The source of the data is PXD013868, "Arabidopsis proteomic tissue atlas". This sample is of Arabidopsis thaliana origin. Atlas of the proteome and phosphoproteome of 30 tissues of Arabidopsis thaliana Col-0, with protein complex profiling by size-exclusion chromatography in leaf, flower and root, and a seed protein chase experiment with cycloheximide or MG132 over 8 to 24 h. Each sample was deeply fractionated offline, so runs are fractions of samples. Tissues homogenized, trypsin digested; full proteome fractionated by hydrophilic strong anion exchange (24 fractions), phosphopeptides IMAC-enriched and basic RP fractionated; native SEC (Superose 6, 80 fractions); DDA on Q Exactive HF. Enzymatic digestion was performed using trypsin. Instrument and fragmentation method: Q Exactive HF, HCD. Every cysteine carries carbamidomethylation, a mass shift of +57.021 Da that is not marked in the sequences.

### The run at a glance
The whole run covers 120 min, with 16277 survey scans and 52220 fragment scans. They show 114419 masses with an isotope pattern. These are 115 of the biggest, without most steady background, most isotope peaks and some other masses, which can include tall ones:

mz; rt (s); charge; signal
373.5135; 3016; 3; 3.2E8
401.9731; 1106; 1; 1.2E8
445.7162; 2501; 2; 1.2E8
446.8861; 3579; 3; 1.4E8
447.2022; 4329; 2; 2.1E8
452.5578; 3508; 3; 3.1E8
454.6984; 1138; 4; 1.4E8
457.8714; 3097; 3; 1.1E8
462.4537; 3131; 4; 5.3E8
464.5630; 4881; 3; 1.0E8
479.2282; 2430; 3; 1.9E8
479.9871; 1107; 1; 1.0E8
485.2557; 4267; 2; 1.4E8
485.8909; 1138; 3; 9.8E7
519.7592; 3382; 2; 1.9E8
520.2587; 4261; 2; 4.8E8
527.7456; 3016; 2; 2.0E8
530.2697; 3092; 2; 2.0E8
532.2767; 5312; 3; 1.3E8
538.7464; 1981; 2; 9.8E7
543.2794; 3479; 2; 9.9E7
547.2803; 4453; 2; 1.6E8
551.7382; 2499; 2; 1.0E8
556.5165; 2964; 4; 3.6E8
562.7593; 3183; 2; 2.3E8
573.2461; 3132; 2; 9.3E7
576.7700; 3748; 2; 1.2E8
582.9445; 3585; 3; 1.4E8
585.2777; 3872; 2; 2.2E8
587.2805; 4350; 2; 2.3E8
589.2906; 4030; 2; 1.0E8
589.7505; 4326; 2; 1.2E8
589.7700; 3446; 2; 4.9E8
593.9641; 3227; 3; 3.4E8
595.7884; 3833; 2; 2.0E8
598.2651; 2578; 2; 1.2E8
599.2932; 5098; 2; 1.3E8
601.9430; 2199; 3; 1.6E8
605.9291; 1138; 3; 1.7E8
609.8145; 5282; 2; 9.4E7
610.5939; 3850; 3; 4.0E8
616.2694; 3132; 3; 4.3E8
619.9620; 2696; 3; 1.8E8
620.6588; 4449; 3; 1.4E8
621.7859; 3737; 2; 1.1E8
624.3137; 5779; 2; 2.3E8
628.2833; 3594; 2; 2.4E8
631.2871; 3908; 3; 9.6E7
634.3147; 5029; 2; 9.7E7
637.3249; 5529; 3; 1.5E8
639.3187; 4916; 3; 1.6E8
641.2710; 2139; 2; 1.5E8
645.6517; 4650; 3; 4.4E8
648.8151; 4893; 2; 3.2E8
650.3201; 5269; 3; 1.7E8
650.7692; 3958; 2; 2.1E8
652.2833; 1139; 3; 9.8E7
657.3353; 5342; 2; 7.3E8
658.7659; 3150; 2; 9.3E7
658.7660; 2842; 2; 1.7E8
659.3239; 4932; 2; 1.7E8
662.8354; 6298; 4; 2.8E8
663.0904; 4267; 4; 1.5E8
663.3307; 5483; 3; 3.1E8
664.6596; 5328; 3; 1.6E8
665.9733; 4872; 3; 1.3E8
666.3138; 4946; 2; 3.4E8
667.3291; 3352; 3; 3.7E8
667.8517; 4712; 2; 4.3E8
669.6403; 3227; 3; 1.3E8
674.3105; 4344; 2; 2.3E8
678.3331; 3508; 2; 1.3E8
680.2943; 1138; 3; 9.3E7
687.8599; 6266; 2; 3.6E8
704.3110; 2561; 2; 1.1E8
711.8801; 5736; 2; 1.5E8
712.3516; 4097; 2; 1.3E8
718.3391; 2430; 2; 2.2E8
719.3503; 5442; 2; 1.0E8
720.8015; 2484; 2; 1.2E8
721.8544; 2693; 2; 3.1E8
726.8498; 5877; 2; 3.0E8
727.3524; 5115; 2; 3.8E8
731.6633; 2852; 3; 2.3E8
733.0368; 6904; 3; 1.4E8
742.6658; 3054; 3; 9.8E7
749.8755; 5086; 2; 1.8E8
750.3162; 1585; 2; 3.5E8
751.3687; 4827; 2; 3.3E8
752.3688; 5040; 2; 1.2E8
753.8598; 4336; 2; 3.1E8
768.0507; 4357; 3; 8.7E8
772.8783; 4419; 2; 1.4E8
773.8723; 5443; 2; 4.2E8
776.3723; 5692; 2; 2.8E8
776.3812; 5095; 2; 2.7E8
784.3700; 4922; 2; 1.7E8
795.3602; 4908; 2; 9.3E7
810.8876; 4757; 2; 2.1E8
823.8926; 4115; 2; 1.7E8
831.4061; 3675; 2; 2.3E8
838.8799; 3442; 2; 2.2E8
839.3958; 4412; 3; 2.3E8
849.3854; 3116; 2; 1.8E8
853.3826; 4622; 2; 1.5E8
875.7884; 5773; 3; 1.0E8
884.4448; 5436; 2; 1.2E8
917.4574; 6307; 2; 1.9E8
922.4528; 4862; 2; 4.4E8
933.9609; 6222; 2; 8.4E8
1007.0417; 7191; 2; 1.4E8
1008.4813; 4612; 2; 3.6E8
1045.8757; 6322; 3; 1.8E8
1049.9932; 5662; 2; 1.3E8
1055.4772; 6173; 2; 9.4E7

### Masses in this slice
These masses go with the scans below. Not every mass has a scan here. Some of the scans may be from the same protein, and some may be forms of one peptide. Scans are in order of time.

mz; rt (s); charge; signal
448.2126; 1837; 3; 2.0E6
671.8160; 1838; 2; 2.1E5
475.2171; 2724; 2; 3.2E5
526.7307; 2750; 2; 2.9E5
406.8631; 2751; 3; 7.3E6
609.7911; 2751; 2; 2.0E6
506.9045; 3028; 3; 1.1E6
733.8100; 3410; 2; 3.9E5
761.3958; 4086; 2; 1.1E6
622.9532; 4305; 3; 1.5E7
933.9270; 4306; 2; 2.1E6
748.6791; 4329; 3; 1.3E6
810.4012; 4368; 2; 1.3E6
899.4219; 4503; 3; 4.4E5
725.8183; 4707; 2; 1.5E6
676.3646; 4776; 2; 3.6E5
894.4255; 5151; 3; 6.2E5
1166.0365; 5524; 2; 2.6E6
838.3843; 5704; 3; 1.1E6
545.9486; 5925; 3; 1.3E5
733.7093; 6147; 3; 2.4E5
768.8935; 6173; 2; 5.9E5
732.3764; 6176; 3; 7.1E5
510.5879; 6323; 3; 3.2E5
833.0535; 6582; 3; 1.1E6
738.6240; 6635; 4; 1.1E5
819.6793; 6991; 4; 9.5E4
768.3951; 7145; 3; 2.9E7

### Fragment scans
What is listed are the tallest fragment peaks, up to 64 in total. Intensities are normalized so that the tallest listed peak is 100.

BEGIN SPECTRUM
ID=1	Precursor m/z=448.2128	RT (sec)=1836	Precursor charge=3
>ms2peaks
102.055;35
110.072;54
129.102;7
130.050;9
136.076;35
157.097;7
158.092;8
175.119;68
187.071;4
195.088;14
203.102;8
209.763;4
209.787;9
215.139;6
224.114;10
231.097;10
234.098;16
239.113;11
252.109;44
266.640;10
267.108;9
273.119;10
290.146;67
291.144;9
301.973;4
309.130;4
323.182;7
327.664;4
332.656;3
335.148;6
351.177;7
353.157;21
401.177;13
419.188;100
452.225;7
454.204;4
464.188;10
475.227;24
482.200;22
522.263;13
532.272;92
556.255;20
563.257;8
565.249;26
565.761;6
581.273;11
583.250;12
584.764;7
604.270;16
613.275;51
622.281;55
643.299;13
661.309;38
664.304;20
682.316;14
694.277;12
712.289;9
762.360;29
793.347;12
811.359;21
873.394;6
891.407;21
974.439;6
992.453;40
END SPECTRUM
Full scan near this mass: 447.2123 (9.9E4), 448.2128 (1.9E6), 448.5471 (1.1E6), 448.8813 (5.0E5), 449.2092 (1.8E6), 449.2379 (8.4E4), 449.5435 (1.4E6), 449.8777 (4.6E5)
Plausible peptides:
- VGGHTETELEDR [99%]
Source protein: Chaperonin 60 subunit alpha 2, chloroplastic (CPN60A2, Q56XV8)
Explained peaks:
102.055,E immonium
110.072,H immonium
129.102,a2
157.097,b2
158.092,y1-NH3
175.119,y1
195.088,int GH
203.102,int TE-CO
231.097,int TE
239.113,int HT
252.109,int GGH
266.640,y4++
273.119,y2-NH3
290.146,y2
323.182,a4
332.656,b7-H2O++
351.177,b4
353.157,int GGHT
401.177,y3-H2O
419.188,y3
452.225,b5
532.272,y4
556.255,y9-H2O++
563.257,b6-H2O
581.273,b6
584.764,b11++
613.275,y11-H2O++
622.281,y11++
643.299,y5-H2O
661.309,y5
664.304,b7-H2O
682.316,b7
762.360,y6
793.347,b8-H2O
811.359,b8
873.394,y7-H2O
891.407,y7
974.439,y8-H2O
992.453,y8

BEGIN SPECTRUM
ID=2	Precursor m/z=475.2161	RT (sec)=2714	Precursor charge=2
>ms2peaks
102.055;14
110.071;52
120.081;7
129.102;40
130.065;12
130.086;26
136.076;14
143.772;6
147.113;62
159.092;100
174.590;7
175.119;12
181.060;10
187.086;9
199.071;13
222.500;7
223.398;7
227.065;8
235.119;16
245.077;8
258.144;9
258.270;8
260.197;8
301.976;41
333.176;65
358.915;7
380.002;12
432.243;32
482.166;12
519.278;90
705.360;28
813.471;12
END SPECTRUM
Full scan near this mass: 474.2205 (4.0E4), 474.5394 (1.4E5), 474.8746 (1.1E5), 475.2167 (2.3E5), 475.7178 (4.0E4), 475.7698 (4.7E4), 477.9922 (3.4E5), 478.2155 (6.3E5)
Plausible peptides:
- EDWSVGEK [95%]
Source protein: Transcriptional regulator ATRX-like protein (At3g27350, F4IWH1)
Explained peaks:
102.055,a1
129.102,y1-H2O
130.086,y1-NH3
147.113,y1
159.092,W immonium
227.065,b2-H2O
245.077,b2
258.144,y2-H2O
333.176,y3
432.243,y4
519.278,y5
705.360,y6

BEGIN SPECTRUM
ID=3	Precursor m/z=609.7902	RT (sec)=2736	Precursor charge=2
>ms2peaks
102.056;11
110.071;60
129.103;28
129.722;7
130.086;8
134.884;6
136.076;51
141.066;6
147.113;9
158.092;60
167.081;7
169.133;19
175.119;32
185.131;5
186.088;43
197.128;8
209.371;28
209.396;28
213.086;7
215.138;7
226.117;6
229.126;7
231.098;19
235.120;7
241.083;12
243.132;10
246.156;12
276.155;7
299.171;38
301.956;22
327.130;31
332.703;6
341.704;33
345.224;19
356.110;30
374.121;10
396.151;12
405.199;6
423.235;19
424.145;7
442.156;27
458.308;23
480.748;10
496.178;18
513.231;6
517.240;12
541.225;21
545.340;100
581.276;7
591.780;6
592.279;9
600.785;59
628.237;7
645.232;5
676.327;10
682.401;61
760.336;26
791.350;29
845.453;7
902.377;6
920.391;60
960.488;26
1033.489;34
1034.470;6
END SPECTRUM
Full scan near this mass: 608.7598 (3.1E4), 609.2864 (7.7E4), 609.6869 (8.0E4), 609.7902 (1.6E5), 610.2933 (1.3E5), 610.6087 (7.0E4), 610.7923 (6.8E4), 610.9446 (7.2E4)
Plausible peptides:
- EEDYHSLVAR [99%]
Source protein: Serine/threonine-protein phosphatase 2A activator (T3H13.2, Q9ZPE6)
Explained peaks:
102.056,a1
110.071,H immonium
136.076,Y immonium
158.092,y1-NH3
175.119,y1
229.126,y2-NH3
231.098,a2
241.083,b2-H2O
246.156,y2
341.704,y6++
345.224,y3
356.110,b3-H2O
374.121,b3
423.235,y7++
458.308,y4
480.748,y8++
545.340,y5
600.785,precursor-H2O++
682.401,y6
960.488,y8

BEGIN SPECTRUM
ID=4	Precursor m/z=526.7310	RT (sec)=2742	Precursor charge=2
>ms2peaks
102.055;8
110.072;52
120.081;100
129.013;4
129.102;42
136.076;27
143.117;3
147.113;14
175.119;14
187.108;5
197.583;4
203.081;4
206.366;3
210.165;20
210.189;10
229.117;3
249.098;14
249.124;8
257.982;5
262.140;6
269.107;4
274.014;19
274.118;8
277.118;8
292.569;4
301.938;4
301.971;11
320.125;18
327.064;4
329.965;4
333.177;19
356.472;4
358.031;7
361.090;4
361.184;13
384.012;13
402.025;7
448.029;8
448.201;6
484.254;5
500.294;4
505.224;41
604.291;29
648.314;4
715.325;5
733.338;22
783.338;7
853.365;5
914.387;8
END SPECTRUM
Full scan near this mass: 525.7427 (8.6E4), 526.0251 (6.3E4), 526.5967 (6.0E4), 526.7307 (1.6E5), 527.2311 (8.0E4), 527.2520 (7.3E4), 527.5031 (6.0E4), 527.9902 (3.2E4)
Plausible peptides:
- DGFEVGN[Deamidated]ADK [99%]
Source protein: 2-oxoadipate dioxygenase/decarboxylase, chloroplastic (At1g07040, Q9LMJ7)
Explained peaks:
102.055,E immonium
120.081,F immonium
129.102,y1-H2O
147.113,y1
229.117,int EV
249.124,int FE-CO
262.140,y2
277.118,int FE
320.125,b3
333.177,y3
448.201,y4
505.224,y5
604.291,y6
715.325,y7-H2O
733.338,y7

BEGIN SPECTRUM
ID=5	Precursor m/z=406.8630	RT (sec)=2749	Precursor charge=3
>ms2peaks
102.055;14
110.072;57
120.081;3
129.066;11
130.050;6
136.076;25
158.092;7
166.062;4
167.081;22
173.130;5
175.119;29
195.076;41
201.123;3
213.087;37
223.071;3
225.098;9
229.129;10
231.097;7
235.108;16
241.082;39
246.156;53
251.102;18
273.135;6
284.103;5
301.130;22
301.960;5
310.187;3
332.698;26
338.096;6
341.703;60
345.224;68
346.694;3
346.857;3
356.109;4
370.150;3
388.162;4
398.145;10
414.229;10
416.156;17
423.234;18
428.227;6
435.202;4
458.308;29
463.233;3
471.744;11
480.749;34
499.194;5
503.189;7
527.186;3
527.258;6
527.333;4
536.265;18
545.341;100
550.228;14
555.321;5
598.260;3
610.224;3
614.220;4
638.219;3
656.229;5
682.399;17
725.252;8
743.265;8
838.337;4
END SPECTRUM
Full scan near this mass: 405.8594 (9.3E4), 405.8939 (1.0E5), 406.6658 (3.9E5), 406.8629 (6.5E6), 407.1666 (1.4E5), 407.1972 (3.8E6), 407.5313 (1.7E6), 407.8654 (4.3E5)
Same neutral mass as scan 3, in a different charge state and at about the same time. The peaks in common include scan 3's y2, y3, y4, y5, y6, y6++, y7++ and y8++.
Plausible peptides:
- EEDYHSLVAR [99%]
Source protein: Serine/threonine-protein phosphatase 2A activator (T3H13.2, Q9ZPE6)
Explained peaks:
102.055,a1
110.072,H immonium
136.076,Y immonium
158.092,y1-NH3
173.130,int SL-CO
175.119,y1
201.123,int SL
225.098,int HS
229.129,y2-NH3
231.097,a2
241.082,b2-H2O
246.156,y2
273.135,int YH-CO
301.130,int YH
332.698,y6-H2O++
341.703,y6++
345.224,y3
356.109,b3-H2O
370.150,int YHS-H2O
388.162,int YHS
414.229,y7-H2O++
416.156,int DYH
423.234,y7++
458.308,y4
471.744,y8-H2O++
480.749,y8++
503.189,int DYHS
527.333,y5-H2O
536.265,y9-H2O++
545.341,y5
656.229,b5-H2O
682.399,y6
743.265,b6-H2O

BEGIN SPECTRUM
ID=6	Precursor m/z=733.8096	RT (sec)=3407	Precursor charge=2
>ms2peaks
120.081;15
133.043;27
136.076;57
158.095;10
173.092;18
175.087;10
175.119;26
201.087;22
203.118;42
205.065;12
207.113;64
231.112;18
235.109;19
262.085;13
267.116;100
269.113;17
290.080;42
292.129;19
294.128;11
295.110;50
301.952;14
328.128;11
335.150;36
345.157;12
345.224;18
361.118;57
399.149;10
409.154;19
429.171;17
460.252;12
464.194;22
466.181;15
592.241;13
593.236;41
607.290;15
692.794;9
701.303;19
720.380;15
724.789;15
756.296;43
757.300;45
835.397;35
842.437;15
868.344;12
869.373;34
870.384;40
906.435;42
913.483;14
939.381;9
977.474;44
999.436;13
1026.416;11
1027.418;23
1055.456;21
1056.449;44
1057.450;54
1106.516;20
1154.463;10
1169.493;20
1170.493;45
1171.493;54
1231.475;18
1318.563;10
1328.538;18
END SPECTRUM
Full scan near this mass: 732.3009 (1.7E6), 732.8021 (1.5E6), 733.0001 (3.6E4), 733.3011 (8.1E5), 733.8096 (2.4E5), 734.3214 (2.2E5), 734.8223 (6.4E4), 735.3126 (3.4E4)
Plausible peptides:
- AECEAADLM[Oxidation]DGLR [90%]
Source protein: RGS1-HXK1-interacting protein 1 (RHIP1, Q84K90)
Explained peaks:
133.043,C(cam) immonium
158.095,y1-NH3
173.092,a2
175.119,y1
201.087,b2
345.224,y3
361.118,b3
460.252,y4
607.290,y5
835.397,y7
842.437,y8-CH4SO
906.435,y8
977.474,y9
1106.516,y10
Probable second peptide in the scan: M[Oxidation]FNGELYEECR/2 at m/z 732.30, with b2 295.110, y2 335.150, b3 409.154, y3 464.194, y4 593.236, y5 756.296, y9 1169.493

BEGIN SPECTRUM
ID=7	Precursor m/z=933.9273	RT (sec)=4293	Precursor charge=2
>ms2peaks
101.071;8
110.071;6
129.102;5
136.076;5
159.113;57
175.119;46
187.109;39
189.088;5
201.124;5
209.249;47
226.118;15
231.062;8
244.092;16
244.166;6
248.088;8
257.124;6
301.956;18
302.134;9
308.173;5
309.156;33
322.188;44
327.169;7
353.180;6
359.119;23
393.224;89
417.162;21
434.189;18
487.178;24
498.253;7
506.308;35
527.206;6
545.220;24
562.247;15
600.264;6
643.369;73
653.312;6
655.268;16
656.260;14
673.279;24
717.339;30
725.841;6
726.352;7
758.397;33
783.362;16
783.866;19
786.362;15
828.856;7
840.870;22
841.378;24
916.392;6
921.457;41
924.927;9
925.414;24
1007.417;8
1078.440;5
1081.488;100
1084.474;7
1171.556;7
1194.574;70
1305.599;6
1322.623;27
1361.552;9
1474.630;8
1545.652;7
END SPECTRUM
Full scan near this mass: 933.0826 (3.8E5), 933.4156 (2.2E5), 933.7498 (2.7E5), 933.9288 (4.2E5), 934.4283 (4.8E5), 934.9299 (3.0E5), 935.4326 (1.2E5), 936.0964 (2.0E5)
Plausible peptides:
- SVDDQQLCYDHLAFR [99%]
Source protein: 2-oxoadipate dioxygenase/decarboxylase, chloroplastic (At1g07040, Q9LMJ7)
Explained peaks:
101.071,Q immonium
110.071,H immonium
136.076,Y immonium
159.113,a2
175.119,y1
187.109,b2
231.062,int DD
244.092,int DQ
257.124,int QQ
302.134,b3
322.188,y2
359.119,int DDQ
393.224,y3
417.162,b4
487.178,int DDQQ
506.308,y4
527.206,b5-H2O
545.220,b5
643.369,y5
653.312,y10-NH3++
655.268,b6-H2O
656.260,b6-NH3
673.279,b6
717.339,y11-NH3++
725.841,y11++
758.397,y6
783.362,y12++
783.866,y12++ iso1
786.362,b7
840.870,y13++
841.378,y13++ iso1
921.457,y7
924.927,precursor-H2O++
925.414,precursor-NH3++
1081.488,y8
1194.574,y9
1305.599,y10-NH3
1322.623,y10
1361.552,b11
1474.630,b12
1545.652,b13

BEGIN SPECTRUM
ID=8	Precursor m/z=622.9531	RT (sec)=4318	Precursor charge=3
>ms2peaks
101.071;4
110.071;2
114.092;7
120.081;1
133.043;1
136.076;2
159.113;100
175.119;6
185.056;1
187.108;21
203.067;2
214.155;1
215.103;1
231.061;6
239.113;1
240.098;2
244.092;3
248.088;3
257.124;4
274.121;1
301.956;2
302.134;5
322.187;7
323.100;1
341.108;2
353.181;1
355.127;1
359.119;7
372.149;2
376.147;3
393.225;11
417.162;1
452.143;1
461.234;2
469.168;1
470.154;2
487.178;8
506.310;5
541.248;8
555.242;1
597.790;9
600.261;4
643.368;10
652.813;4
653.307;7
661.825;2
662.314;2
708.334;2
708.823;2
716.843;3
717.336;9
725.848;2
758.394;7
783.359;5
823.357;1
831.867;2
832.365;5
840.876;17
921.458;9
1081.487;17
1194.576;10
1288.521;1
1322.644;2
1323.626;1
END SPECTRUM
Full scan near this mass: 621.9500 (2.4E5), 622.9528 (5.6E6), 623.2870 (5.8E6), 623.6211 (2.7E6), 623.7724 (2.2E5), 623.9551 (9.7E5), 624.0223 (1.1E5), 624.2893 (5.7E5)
Same neutral mass as scan 7, at another charge and at about the same time. The peaks in common include that scan's y5, y6, y7, y8, y9, y11++, y12++ and y13++.
Plausible peptides:
- SVDDQQLCYDHLAFR [99%]
Source protein: 2-oxoadipate dioxygenase/decarboxylase, chloroplastic (At1g07040, Q9LMJ7)
Explained peaks:
101.071,Q immonium
110.071,H immonium
120.081,F immonium
133.043,C(cam) immonium
136.076,Y immonium
159.113,a2
175.119,y1
187.108,b2
203.067,int DD-CO
215.103,int VD
231.061,int DD
244.092,int DQ
257.124,int QQ
274.121,int LC
302.134,b3
322.187,y2
359.119,int DDQ
372.149,int DQQ
393.225,y3
417.162,b4
461.234,y7++
487.178,int DDQQ
506.310,y4
541.248,y8++
597.790,y9++
643.368,y5
652.813,y10-H2O++
653.307,y10-NH3++
661.825,y10++
716.843,y11-H2O++
717.336,y11-NH3++
725.848,y11++
758.394,y6
783.359,y12++
831.867,y13-H2O++
832.365,y13-NH3++
840.876,y13++
921.458,y7
1081.487,y8
1194.576,y9

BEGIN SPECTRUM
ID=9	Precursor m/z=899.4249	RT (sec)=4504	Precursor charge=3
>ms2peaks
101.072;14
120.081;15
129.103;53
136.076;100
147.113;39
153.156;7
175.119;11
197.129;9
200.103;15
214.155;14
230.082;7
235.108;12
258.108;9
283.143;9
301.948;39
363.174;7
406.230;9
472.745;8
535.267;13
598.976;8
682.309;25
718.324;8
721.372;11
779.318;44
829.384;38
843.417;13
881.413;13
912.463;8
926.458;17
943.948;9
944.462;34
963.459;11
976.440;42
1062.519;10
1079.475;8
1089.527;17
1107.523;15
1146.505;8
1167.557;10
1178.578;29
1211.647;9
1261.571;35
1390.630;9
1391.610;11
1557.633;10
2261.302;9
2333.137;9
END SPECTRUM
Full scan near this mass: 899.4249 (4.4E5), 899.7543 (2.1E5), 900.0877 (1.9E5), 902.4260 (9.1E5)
Plausible peptides:
- KVTAEDAQTYAQEN[Deamidated]GLFFM[Oxidation]ETSAK [85%]
- KVTAEDAQTYAQENGLFFM[Oxidation]ETSAK picked at isotope +1 [5%]
Deamidation and a 13C precursor both add about 1 Da.
Source protein: Ras-related protein RABF2b (RABF2B, Q9SN68)
Explained peaks for the first candidate:
101.072,Q immonium
120.081,F immonium
129.103,y1-H2O
136.076,Y immonium
147.113,y1
200.103,int AQ
235.108,int YA
258.108,int QE
406.230,y4
472.745,b9++
535.267,y5
682.309,y6
718.324,b13++
829.384,y7
843.417,b8
926.458,b9-H2O
944.462,b9
976.440,y8
1089.527,y9
1107.523,b10
1178.578,b11
1261.571,y11
1390.630,y12

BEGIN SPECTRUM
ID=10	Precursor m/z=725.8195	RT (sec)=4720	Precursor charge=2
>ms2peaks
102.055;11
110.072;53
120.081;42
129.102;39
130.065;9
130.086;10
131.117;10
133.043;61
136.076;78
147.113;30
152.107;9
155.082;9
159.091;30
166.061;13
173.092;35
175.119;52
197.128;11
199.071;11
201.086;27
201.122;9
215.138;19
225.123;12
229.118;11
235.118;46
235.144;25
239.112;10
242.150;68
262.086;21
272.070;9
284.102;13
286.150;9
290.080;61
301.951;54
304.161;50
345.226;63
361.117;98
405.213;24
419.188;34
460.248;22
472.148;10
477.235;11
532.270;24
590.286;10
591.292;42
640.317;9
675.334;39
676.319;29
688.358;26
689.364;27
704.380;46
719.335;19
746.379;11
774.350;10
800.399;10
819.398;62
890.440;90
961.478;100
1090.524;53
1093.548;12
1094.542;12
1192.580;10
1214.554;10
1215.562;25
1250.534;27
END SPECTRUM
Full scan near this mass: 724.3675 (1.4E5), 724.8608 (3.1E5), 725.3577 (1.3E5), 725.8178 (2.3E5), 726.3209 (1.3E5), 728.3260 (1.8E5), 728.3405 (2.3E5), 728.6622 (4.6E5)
Compared with scan 6, this peptide measures about 15.98 Da lighter. The peaks in common include scan 6's b2, b3, y1, y3 and y4. Shifted by that mass: that scan's y7 to 819.398, y8 to 890.440, y9 to 961.478, y10 to 1090.524.
Plausible peptides:
- AECEAADLMDGLR [99%]
Source protein: RGS1-HXK1-interacting protein 1 (RHIP1, Q84K90)
Explained peaks:
102.055,E immonium
133.043,C(cam) immonium
173.092,a2
175.119,y1
201.086,b2
345.226,y3
361.117,b3
460.248,y4
472.148,b4-H2O
591.292,y5
704.380,y6
819.398,y7
890.440,y8
961.478,y9
1090.524,y10
1250.534,y11

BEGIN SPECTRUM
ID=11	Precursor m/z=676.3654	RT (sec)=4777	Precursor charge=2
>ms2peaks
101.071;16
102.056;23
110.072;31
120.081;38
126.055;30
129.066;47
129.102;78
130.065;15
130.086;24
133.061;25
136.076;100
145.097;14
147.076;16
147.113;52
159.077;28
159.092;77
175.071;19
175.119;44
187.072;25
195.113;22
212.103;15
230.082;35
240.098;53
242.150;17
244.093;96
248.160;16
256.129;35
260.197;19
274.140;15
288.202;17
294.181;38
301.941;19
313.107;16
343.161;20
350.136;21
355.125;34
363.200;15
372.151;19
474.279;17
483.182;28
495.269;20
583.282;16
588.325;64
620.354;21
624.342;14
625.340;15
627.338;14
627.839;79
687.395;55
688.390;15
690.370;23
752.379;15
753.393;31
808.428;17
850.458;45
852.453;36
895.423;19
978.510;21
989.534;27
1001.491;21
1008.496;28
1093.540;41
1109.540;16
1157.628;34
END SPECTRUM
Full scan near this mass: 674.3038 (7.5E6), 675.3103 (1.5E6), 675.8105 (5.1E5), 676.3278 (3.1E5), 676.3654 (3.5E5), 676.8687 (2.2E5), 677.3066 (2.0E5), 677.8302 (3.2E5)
Plausible peptides: not identified

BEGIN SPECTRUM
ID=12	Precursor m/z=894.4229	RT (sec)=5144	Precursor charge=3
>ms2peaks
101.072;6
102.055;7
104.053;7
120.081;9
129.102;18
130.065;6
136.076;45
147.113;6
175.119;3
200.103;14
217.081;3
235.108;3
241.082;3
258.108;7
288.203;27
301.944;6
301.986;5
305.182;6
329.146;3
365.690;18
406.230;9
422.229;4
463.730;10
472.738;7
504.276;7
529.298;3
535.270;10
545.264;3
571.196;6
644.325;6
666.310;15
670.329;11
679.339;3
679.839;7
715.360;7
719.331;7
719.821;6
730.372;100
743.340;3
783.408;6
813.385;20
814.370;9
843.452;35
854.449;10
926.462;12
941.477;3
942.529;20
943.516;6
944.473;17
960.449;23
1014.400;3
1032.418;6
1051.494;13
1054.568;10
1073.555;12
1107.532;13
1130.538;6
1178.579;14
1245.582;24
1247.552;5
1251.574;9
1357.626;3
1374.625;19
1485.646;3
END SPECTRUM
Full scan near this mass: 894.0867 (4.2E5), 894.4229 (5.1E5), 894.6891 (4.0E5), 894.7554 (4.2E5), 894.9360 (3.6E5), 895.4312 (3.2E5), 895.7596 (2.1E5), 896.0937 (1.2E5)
Plausible peptides:
- KVTAEDAQTYAQEN[Deamidated]GLFFMETSAK picked at isotope +1 [90%]
Source protein: Ras-related protein RABF2b (RABF2B, Q9SN68)
Explained peaks:
101.072,Q immonium
102.055,E immonium
104.053,M immonium
120.081,F immonium
129.102,y1-H2O
136.076,Y immonium
147.113,y1
200.103,int AQ
235.108,int YA
258.108,int QE
305.182,y3
329.146,int AQE
406.230,y4
463.730,b9-H2O++
472.738,b9++
529.298,b5
535.270,y5
545.264,b10-H2O++
644.325,b6
666.310,y6
715.360,b7
813.385,y7
926.462,b9-H2O
944.473,b9
960.449,y8
1107.532,b10
1178.579,b11
1245.582,y11
1374.625,y12
1485.646,y13-NH3

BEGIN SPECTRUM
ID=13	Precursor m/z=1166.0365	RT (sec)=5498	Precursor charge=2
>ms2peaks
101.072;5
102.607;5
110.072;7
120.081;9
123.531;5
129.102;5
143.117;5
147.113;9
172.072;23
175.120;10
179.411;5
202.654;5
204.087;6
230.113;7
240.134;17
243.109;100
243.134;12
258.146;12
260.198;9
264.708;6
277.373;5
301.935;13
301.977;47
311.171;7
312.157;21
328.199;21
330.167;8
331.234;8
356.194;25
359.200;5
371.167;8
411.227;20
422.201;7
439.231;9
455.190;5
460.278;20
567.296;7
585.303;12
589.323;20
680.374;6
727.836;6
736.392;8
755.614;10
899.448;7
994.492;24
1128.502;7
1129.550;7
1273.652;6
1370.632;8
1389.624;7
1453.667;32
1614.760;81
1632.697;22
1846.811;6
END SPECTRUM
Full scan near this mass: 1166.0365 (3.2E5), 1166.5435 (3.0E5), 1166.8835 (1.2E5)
Plausible peptides: unidentified
Part of the spectrum fits: GNAIQTIDM[Oxidation]NQDNYFEEALK/2 at m/z 1165.54, with y1 147.113, b2 172.072, b3 243.109, y2 260.198, y3 331.234, b4 356.194, y4 460.278, b6 585.303, y5 589.323, y6 736.392, y7 899.448, y15 1846.811

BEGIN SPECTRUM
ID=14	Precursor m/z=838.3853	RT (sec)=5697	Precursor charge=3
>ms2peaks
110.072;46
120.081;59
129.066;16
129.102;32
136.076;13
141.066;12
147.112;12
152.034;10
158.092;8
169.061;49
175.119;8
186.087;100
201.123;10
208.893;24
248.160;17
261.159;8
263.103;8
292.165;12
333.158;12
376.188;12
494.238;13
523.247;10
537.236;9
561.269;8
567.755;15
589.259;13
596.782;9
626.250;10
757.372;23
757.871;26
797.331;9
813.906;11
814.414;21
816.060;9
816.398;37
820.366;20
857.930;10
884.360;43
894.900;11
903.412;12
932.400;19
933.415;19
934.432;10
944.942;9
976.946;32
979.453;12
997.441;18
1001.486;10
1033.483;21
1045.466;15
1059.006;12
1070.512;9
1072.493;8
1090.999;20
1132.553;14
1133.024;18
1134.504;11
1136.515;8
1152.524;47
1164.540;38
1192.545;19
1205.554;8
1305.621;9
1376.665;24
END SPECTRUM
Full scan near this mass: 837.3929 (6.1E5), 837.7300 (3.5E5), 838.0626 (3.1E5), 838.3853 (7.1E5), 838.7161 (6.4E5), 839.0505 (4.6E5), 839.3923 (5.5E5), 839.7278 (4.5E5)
Plausible peptides:
- GQFDLFQSM[Oxidation]YKPFLEECETK [90%]
Source protein: Phosphatidate cytidylyltransferase, mitochondrial (At3g47630, A0A654FIA1)
Explained peaks:
120.081,F immonium
129.102,y1-H2O
136.076,Y immonium
147.112,y1
158.092,a2
169.061,b2-NH3
186.087,b2
248.160,y2
261.159,int LF
263.103,int FD
292.165,int YK
333.158,b3
376.188,int FDL
537.236,y4
561.269,b5
567.755,y9-H2O++
894.900,y14-NH3++
903.412,y14++
944.942,y15-CH4SO++
976.946,y15++
1001.486,y16-CH4SO++
1033.483,y16++
1059.006,y17-CH4SO++
1090.999,y17++
1134.504,y9-H2O
1152.524,y9
1164.540,y18++

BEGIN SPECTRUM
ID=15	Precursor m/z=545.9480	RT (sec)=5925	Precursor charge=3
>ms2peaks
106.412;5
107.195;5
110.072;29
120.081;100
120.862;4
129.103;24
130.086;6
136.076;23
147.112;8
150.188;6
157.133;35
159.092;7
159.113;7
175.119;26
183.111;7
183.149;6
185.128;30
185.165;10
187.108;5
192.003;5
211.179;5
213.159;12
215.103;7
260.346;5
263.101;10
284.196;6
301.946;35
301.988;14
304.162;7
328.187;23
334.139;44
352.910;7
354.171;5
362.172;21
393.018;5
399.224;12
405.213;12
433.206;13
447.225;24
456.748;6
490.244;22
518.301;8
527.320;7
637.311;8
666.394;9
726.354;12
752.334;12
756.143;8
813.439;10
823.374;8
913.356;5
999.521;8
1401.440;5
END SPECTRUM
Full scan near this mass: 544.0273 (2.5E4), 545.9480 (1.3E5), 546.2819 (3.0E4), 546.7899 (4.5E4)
Plausible peptides:
- AIDRPLFADFWER [99%]
Source protein: S-adenosyl-L-methionine-dependent tRNA 4-demethylwyosine synthase (TYW1, Q8RXN5)
Explained peaks:
120.081,F immonium
157.133,a2
159.092,W immonium
175.119,y1
185.128,b2
304.162,y2
334.139,int FAD
447.225,int LFAD
490.244,y3
637.311,y4
666.394,b6
726.354,y11++
752.334,y5
823.374,y6
999.521,b9

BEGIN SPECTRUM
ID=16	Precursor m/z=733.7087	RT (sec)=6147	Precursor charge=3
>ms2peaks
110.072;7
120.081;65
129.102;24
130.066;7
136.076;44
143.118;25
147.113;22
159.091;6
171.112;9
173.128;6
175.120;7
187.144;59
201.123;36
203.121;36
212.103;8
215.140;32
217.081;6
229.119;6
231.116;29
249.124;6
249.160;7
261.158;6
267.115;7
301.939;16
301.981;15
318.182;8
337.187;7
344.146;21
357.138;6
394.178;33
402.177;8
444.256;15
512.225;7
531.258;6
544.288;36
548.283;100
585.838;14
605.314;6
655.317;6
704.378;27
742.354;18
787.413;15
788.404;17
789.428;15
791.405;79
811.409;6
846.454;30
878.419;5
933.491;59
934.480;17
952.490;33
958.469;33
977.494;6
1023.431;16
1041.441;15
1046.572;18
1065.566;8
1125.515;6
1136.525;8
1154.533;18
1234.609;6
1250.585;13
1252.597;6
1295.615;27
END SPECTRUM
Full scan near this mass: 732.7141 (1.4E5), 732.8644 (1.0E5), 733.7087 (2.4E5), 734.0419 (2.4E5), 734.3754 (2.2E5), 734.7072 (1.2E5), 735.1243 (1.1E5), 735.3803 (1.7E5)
Plausible peptides:
- GLFAEHSPLLDDISGVPNW[Trp->Kynurenin]K [90%]
Source protein: Serine/threonine-protein phosphatase 2A activator (T3H13.2, Q9ZPE6)
Explained peaks:
110.072,H immonium
120.081,F immonium
129.102,y1-H2O
143.118,a2
147.113,y1
159.091,W immonium
171.112,b2
318.182,b3
337.187,y2
344.146,int LDD
402.177,int PNW[Trp->Kynurenin]
531.258,y4-NH3
548.283,y4
655.317,b6
704.378,y6
742.354,b7
791.405,y7
934.480,b9-H2O
952.490,b9
1065.566,b10
1295.615,b12

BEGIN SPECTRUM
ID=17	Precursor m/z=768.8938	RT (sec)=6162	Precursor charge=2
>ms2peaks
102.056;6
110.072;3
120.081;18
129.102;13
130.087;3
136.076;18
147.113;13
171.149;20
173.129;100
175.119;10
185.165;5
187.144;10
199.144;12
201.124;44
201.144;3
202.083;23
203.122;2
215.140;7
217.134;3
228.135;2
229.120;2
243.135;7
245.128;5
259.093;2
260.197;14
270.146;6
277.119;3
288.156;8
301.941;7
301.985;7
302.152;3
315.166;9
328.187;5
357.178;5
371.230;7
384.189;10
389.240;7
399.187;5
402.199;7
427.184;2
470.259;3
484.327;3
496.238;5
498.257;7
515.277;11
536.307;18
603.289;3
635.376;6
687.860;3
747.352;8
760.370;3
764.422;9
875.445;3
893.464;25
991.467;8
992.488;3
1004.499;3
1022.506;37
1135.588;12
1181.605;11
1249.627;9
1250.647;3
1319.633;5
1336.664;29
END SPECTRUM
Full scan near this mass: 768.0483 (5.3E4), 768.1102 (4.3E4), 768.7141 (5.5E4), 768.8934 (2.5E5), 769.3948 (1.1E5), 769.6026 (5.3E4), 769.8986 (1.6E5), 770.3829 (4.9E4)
Plausible peptides:
- SISNLEEEVFELK [99%]
Source protein: Kinesin-like protein KIN-14U (KIN14U, Q8W0Y9)
Explained peaks:
102.056,E immonium
120.081,F immonium
129.102,y1-H2O
130.087,y1-NH3
147.113,y1
173.129,a2
201.124,b2
202.083,int SN
215.140,int LE-CO
228.135,int NL
229.120,int EV
243.135,int LE
259.093,int EE
260.197,y2
270.146,b3-H2O
277.119,int FE
288.156,b3
315.166,int ISN
357.178,int NLE
371.230,y3-H2O
384.189,b4-H2O
389.240,y3
402.199,b4
498.257,b5-NH3
515.277,b5
536.307,y4
635.376,y5
764.422,y6
875.445,y7-H2O
893.464,y7
1004.499,y8-H2O
1022.506,y8
1135.588,y9
1249.627,y10
1319.633,y11-NH3
1336.664,y11

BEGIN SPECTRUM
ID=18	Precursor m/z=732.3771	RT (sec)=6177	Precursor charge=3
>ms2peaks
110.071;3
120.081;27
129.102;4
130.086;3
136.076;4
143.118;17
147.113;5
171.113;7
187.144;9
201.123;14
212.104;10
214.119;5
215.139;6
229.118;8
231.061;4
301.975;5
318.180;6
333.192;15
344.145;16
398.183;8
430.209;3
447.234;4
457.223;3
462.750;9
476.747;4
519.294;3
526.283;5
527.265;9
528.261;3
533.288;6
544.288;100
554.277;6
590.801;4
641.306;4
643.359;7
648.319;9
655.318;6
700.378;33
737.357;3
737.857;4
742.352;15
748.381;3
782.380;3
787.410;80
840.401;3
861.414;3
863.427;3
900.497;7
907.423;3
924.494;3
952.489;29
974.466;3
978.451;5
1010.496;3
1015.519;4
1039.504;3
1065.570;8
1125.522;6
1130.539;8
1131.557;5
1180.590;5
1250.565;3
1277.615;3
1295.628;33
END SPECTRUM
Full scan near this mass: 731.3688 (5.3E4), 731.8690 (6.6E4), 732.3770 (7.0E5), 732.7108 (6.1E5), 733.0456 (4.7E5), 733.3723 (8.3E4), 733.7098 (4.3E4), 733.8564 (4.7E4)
Compared with scan 16, the neutral mass is about 3.99 Da lighter. Recurring here: that scan's b2, b3, b6, b7, b9, b10, b12 and y1. Moved by the same mass: that scan's y2 to 333.192, y4 to 544.288, y6 to 700.378, y7 to 787.410.
Plausible peptides:
- GLFAEHSPLLDDISGVPNWK [99%]
Source protein: Serine/threonine-protein phosphatase 2A activator (T3H13.2, Q9ZPE6)
Explained peaks:
110.071,H immonium
120.081,F immonium
129.102,y1-H2O
130.086,y1-NH3
143.118,a2
147.113,y1
171.113,b2
201.123,int IS
212.104,int PN
229.118,int LD
231.061,int DD
318.180,b3
333.192,y2
344.145,int LDD
398.183,int PNW
430.209,y3-NH3
447.234,y3
476.747,b9++
527.265,y4-NH3
533.288,b10++
544.288,y4
590.801,b11++
643.359,y5
648.319,b12++
655.318,b6
700.378,y6
742.352,b7
748.381,b14++
787.410,y7
900.497,y8
924.494,a9
952.489,b9
1015.519,y9
1065.570,b10
1130.539,y10
1180.590,b11
1277.615,b12-H2O
1295.628,b12

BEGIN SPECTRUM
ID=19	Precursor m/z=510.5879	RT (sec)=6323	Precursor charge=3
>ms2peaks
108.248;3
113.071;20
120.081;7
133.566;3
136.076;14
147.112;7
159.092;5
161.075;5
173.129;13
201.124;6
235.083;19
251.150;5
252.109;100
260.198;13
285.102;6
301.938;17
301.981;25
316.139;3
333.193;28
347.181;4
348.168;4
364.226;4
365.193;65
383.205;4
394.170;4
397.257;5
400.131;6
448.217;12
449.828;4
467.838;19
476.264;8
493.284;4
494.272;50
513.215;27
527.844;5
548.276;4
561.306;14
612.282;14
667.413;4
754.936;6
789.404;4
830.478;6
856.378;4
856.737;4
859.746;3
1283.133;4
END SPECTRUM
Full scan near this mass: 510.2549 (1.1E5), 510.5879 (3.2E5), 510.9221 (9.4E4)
Plausible peptides:
- M[Oxidation]HDLVQDILDWK picked at isotope +1 [98%]
Source protein: Phosphatidate cytidylyltransferase, mitochondrial (At3g47630, A0A654FIA1)
Explained peaks:
147.112,y1
159.092,W immonium
285.102,b2
333.193,y2
400.131,b3
448.217,y3
513.215,b4
561.306,y4
612.282,b5
789.404,y6

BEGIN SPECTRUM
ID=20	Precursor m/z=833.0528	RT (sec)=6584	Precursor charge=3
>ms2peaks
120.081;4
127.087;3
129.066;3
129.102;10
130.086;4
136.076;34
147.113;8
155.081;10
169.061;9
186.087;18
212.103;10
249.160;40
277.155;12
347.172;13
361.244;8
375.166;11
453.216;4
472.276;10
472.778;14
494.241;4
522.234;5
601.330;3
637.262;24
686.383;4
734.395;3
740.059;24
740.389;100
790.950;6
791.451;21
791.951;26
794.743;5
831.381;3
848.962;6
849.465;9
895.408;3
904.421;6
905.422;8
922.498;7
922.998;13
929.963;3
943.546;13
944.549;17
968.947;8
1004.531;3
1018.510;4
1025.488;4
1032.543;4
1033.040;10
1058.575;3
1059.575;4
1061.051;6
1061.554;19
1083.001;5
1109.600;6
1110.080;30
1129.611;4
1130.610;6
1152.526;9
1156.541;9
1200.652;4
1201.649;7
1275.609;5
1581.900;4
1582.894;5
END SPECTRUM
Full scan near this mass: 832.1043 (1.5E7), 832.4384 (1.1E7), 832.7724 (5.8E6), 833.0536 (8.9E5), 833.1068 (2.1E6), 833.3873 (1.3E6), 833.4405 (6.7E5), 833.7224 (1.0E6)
Compared with scan 14, this peptide measures about 16.00 Da lighter. The peaks in common include scan 14's b2, y1 and y9. Shifted by that mass, divided by the ion's charge: that scan's y14++ to 895.408, y15++ to 968.947, y16++ to 1025.488, y17++ to 1083.001, y18++ to 1156.541.
Plausible peptides:
- GQFDLFQSMYKPFLEECETK [90%]
Source protein: Phosphatidate cytidylyltransferase, mitochondrial (At3g47630, A0A654FIA1)
Explained peaks:
120.081,F immonium
129.102,y1-H2O
130.086,y1-NH3
136.076,Y immonium
147.113,y1
169.061,b2-NH3
186.087,b2
831.381,y13++
895.408,y14++
905.422,b8-H2O
968.947,y15++
1025.488,y16++
1083.001,y17++
1152.526,y9
1156.541,y18++
Probable second peptide in the scan: IYPGGYFDPLGLAADPEKLDTLK/3 at m/z 831.77, with b2 277.155, y3 361.244, y8 943.546, y9 1058.575, y10 1129.611, y11 1200.652

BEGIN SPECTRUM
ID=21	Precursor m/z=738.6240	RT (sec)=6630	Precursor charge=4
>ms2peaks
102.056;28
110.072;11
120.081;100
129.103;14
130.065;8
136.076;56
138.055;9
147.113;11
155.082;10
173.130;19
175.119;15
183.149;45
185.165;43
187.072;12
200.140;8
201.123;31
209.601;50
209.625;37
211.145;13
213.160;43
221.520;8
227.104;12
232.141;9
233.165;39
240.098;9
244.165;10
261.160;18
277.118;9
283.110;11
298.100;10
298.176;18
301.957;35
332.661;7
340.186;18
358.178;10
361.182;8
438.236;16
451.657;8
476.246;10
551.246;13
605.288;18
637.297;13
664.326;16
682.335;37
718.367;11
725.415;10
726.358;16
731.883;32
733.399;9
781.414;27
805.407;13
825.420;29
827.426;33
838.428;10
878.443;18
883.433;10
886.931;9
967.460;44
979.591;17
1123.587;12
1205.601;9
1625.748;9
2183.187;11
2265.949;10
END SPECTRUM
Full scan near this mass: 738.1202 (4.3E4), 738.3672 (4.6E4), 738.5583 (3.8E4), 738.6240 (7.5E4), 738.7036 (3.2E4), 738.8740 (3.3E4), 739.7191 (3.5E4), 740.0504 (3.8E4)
Plausible peptides:
- HCALSLVGEPIM[Oxidation]YPEINALVDELHGR picked at isotope +2 [90%]
Source protein: S-adenosyl-L-methionine-dependent tRNA 4-demethylwyosine synthase (TYW1, Q8RXN5)
Explained peaks:
102.056,E immonium
110.072,H immonium
136.076,Y immonium
175.119,y1
232.141,y2
298.100,b2
332.661,b6-H2O++
340.186,int EPI
358.178,int PIM[Oxidation]
551.246,b5-H2O
664.326,b6-H2O
682.335,b6
726.358,y6
731.883,y13++
781.414,b7
825.420,y7
838.428,b8
886.931,y15++
967.460,b9
1123.587,y10

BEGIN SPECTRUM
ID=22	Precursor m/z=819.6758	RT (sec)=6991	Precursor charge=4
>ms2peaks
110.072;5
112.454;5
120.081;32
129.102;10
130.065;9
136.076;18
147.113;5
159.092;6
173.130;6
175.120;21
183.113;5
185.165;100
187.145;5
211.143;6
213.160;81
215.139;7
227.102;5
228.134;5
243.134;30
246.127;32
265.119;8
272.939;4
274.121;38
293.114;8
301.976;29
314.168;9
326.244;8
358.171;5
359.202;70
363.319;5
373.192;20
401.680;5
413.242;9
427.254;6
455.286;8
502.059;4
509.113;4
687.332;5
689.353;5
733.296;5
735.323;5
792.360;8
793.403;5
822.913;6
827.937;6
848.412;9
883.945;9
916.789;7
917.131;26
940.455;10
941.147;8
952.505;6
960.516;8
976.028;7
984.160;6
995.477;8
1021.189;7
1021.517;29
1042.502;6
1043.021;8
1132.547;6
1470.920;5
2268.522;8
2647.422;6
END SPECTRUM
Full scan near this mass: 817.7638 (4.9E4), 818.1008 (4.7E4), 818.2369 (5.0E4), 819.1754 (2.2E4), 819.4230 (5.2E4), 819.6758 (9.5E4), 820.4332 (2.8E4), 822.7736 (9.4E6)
Plausible peptides:
- VILEAPLYDKDCVLGSILAAHFLSSSDPSR picked at isotope +2 [90%]
Source protein: T7N9.21 (At1g27150, Q9LFX3)
Explained peaks:
110.072,H immonium
120.081,F immonium
136.076,Y immonium
175.120,y1
185.165,a2
211.143,int PL
213.160,b2
215.139,int LE-CO
243.134,int LE
314.168,int LEA
326.244,b3
359.202,y3
373.192,int CVL
427.254,int ILEA
455.286,b4
735.323,y7
822.913,y16++
848.412,y8
916.789,y25+++
917.131,y25+++ iso1
940.455,y26+++
995.477,y9
1021.189,y28+++
1021.517,y28+++ iso1
1132.547,y10

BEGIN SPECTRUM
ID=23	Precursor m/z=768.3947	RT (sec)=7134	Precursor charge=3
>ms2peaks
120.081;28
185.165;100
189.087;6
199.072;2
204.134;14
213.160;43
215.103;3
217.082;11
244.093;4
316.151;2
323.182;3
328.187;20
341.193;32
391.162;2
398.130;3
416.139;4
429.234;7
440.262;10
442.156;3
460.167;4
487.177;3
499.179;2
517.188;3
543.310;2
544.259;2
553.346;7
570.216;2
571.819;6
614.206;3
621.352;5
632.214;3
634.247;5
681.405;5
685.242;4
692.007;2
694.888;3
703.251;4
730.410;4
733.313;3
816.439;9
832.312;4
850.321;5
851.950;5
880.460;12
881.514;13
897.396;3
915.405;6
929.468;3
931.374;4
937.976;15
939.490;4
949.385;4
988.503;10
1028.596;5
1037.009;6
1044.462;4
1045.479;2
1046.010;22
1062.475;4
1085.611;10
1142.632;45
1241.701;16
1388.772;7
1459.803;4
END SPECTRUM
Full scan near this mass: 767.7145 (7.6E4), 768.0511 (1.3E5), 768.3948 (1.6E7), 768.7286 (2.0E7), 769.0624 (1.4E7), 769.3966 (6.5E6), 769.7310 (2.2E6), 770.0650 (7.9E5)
Plausible peptides: unidentified

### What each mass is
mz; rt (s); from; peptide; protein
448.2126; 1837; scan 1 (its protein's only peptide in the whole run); VGGHTETELEDR; CPN60A2 (rests on one peptide)
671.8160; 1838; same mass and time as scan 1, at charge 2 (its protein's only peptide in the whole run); VGGHTETELEDR; CPN60A2 (rests on one peptide)
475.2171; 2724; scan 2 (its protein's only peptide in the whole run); EDWSVGEK; Transcriptional regulator ATRX-like protein (F4IWH1) (rests on one peptide)
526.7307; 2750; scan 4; DGFEVGN[Deamidated]ADK; At1g07040
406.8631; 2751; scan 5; EEDYHSLVAR; T3H13.2
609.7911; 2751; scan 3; EEDYHSLVAR; T3H13.2
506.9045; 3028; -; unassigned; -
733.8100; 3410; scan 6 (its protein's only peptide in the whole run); AECEAADLM[Oxidation]DGLR; RHIP1 (rests on one peptide)
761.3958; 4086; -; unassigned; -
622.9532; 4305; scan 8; SVDDQQLCYDHLAFR; At1g07040
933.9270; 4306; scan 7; SVDDQQLCYDHLAFR; At1g07040
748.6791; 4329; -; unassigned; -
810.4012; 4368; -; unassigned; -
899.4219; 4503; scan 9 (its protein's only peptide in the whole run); KVTAEDAQTYAQEN[Deamidated]GLFFM[Oxidation]ETSAK; RABF2B (rests on one peptide)
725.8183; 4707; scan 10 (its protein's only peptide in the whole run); AECEAADLMDGLR; RHIP1 (rests on one peptide)
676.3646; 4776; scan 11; unassigned; -
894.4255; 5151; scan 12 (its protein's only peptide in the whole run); KVTAEDAQTYAQEN[Deamidated]GLFFMETSAK picked at isotope +1; RABF2B (rests on one peptide)
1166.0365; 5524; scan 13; unassigned; -
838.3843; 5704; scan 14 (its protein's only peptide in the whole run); GQFDLFQSM[Oxidation]YKPFLEECETK; Phosphatidate cytidylyltransferase, mitochondrial (A0A654FIA1) (rests on one peptide)
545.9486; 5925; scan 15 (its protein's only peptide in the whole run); AIDRPLFADFWER; TYW1 (rests on one peptide)
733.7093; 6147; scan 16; GLFAEHSPLLDDISGVPNW[Trp->Kynurenin]K; T3H13.2
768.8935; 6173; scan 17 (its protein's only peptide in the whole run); SISNLEEEVFELK; KIN14U (rests on one peptide)
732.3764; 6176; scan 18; GLFAEHSPLLDDISGVPNWK; T3H13.2
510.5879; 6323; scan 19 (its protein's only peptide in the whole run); M[Oxidation]HDLVQDILDWK picked at isotope +1; Phosphatidate cytidylyltransferase, mitochondrial (A0A654FIA1) (rests on one peptide)
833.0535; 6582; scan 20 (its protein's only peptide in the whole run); GQFDLFQSMYKPFLEECETK; Phosphatidate cytidylyltransferase, mitochondrial (A0A654FIA1) (rests on one peptide)
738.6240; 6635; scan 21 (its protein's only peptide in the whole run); HCALSLVGEPIM[Oxidation]YPEINALVDELHGR picked at isotope +2; TYW1 (rests on one peptide)
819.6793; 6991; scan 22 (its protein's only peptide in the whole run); VILEAPLYDKDCVLGSILAAHFLSSSDPSR picked at isotope +2; T7N9.21 (Q9LFX3) (rests on one peptide)
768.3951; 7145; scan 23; unassigned; -

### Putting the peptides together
- Scans 3, 5, 16 and 18: 2 peptides of Serine/threonine-protein phosphatase 2A activator (T3H13.2, Q9ZPE6). These scans cover residues 247-256 and 339-358 of its 401 residues.
- Scans 4, 7 and 8: 2 peptides of 2-oxoadipate dioxygenase/decarboxylase, chloroplastic (At1g07040, Q9LMJ7). These scans cover residues 103-117 and 347-356 of its 371 residues.
- Scans 14, 19 and 20: 2 peptides of Phosphatidate cytidylyltransferase, mitochondrial (At3g47630, A0A654FIA1). These scans cover residues 108-119 and 198-217 of its 332 residues.
- Scans 15 and 21: 2 peptides of S-adenosyl-L-methionine-dependent tRNA 4-demethylwyosine synthase (TYW1, Q8RXN5). These scans cover residues 395-420 and 459-471 of its 647 residues.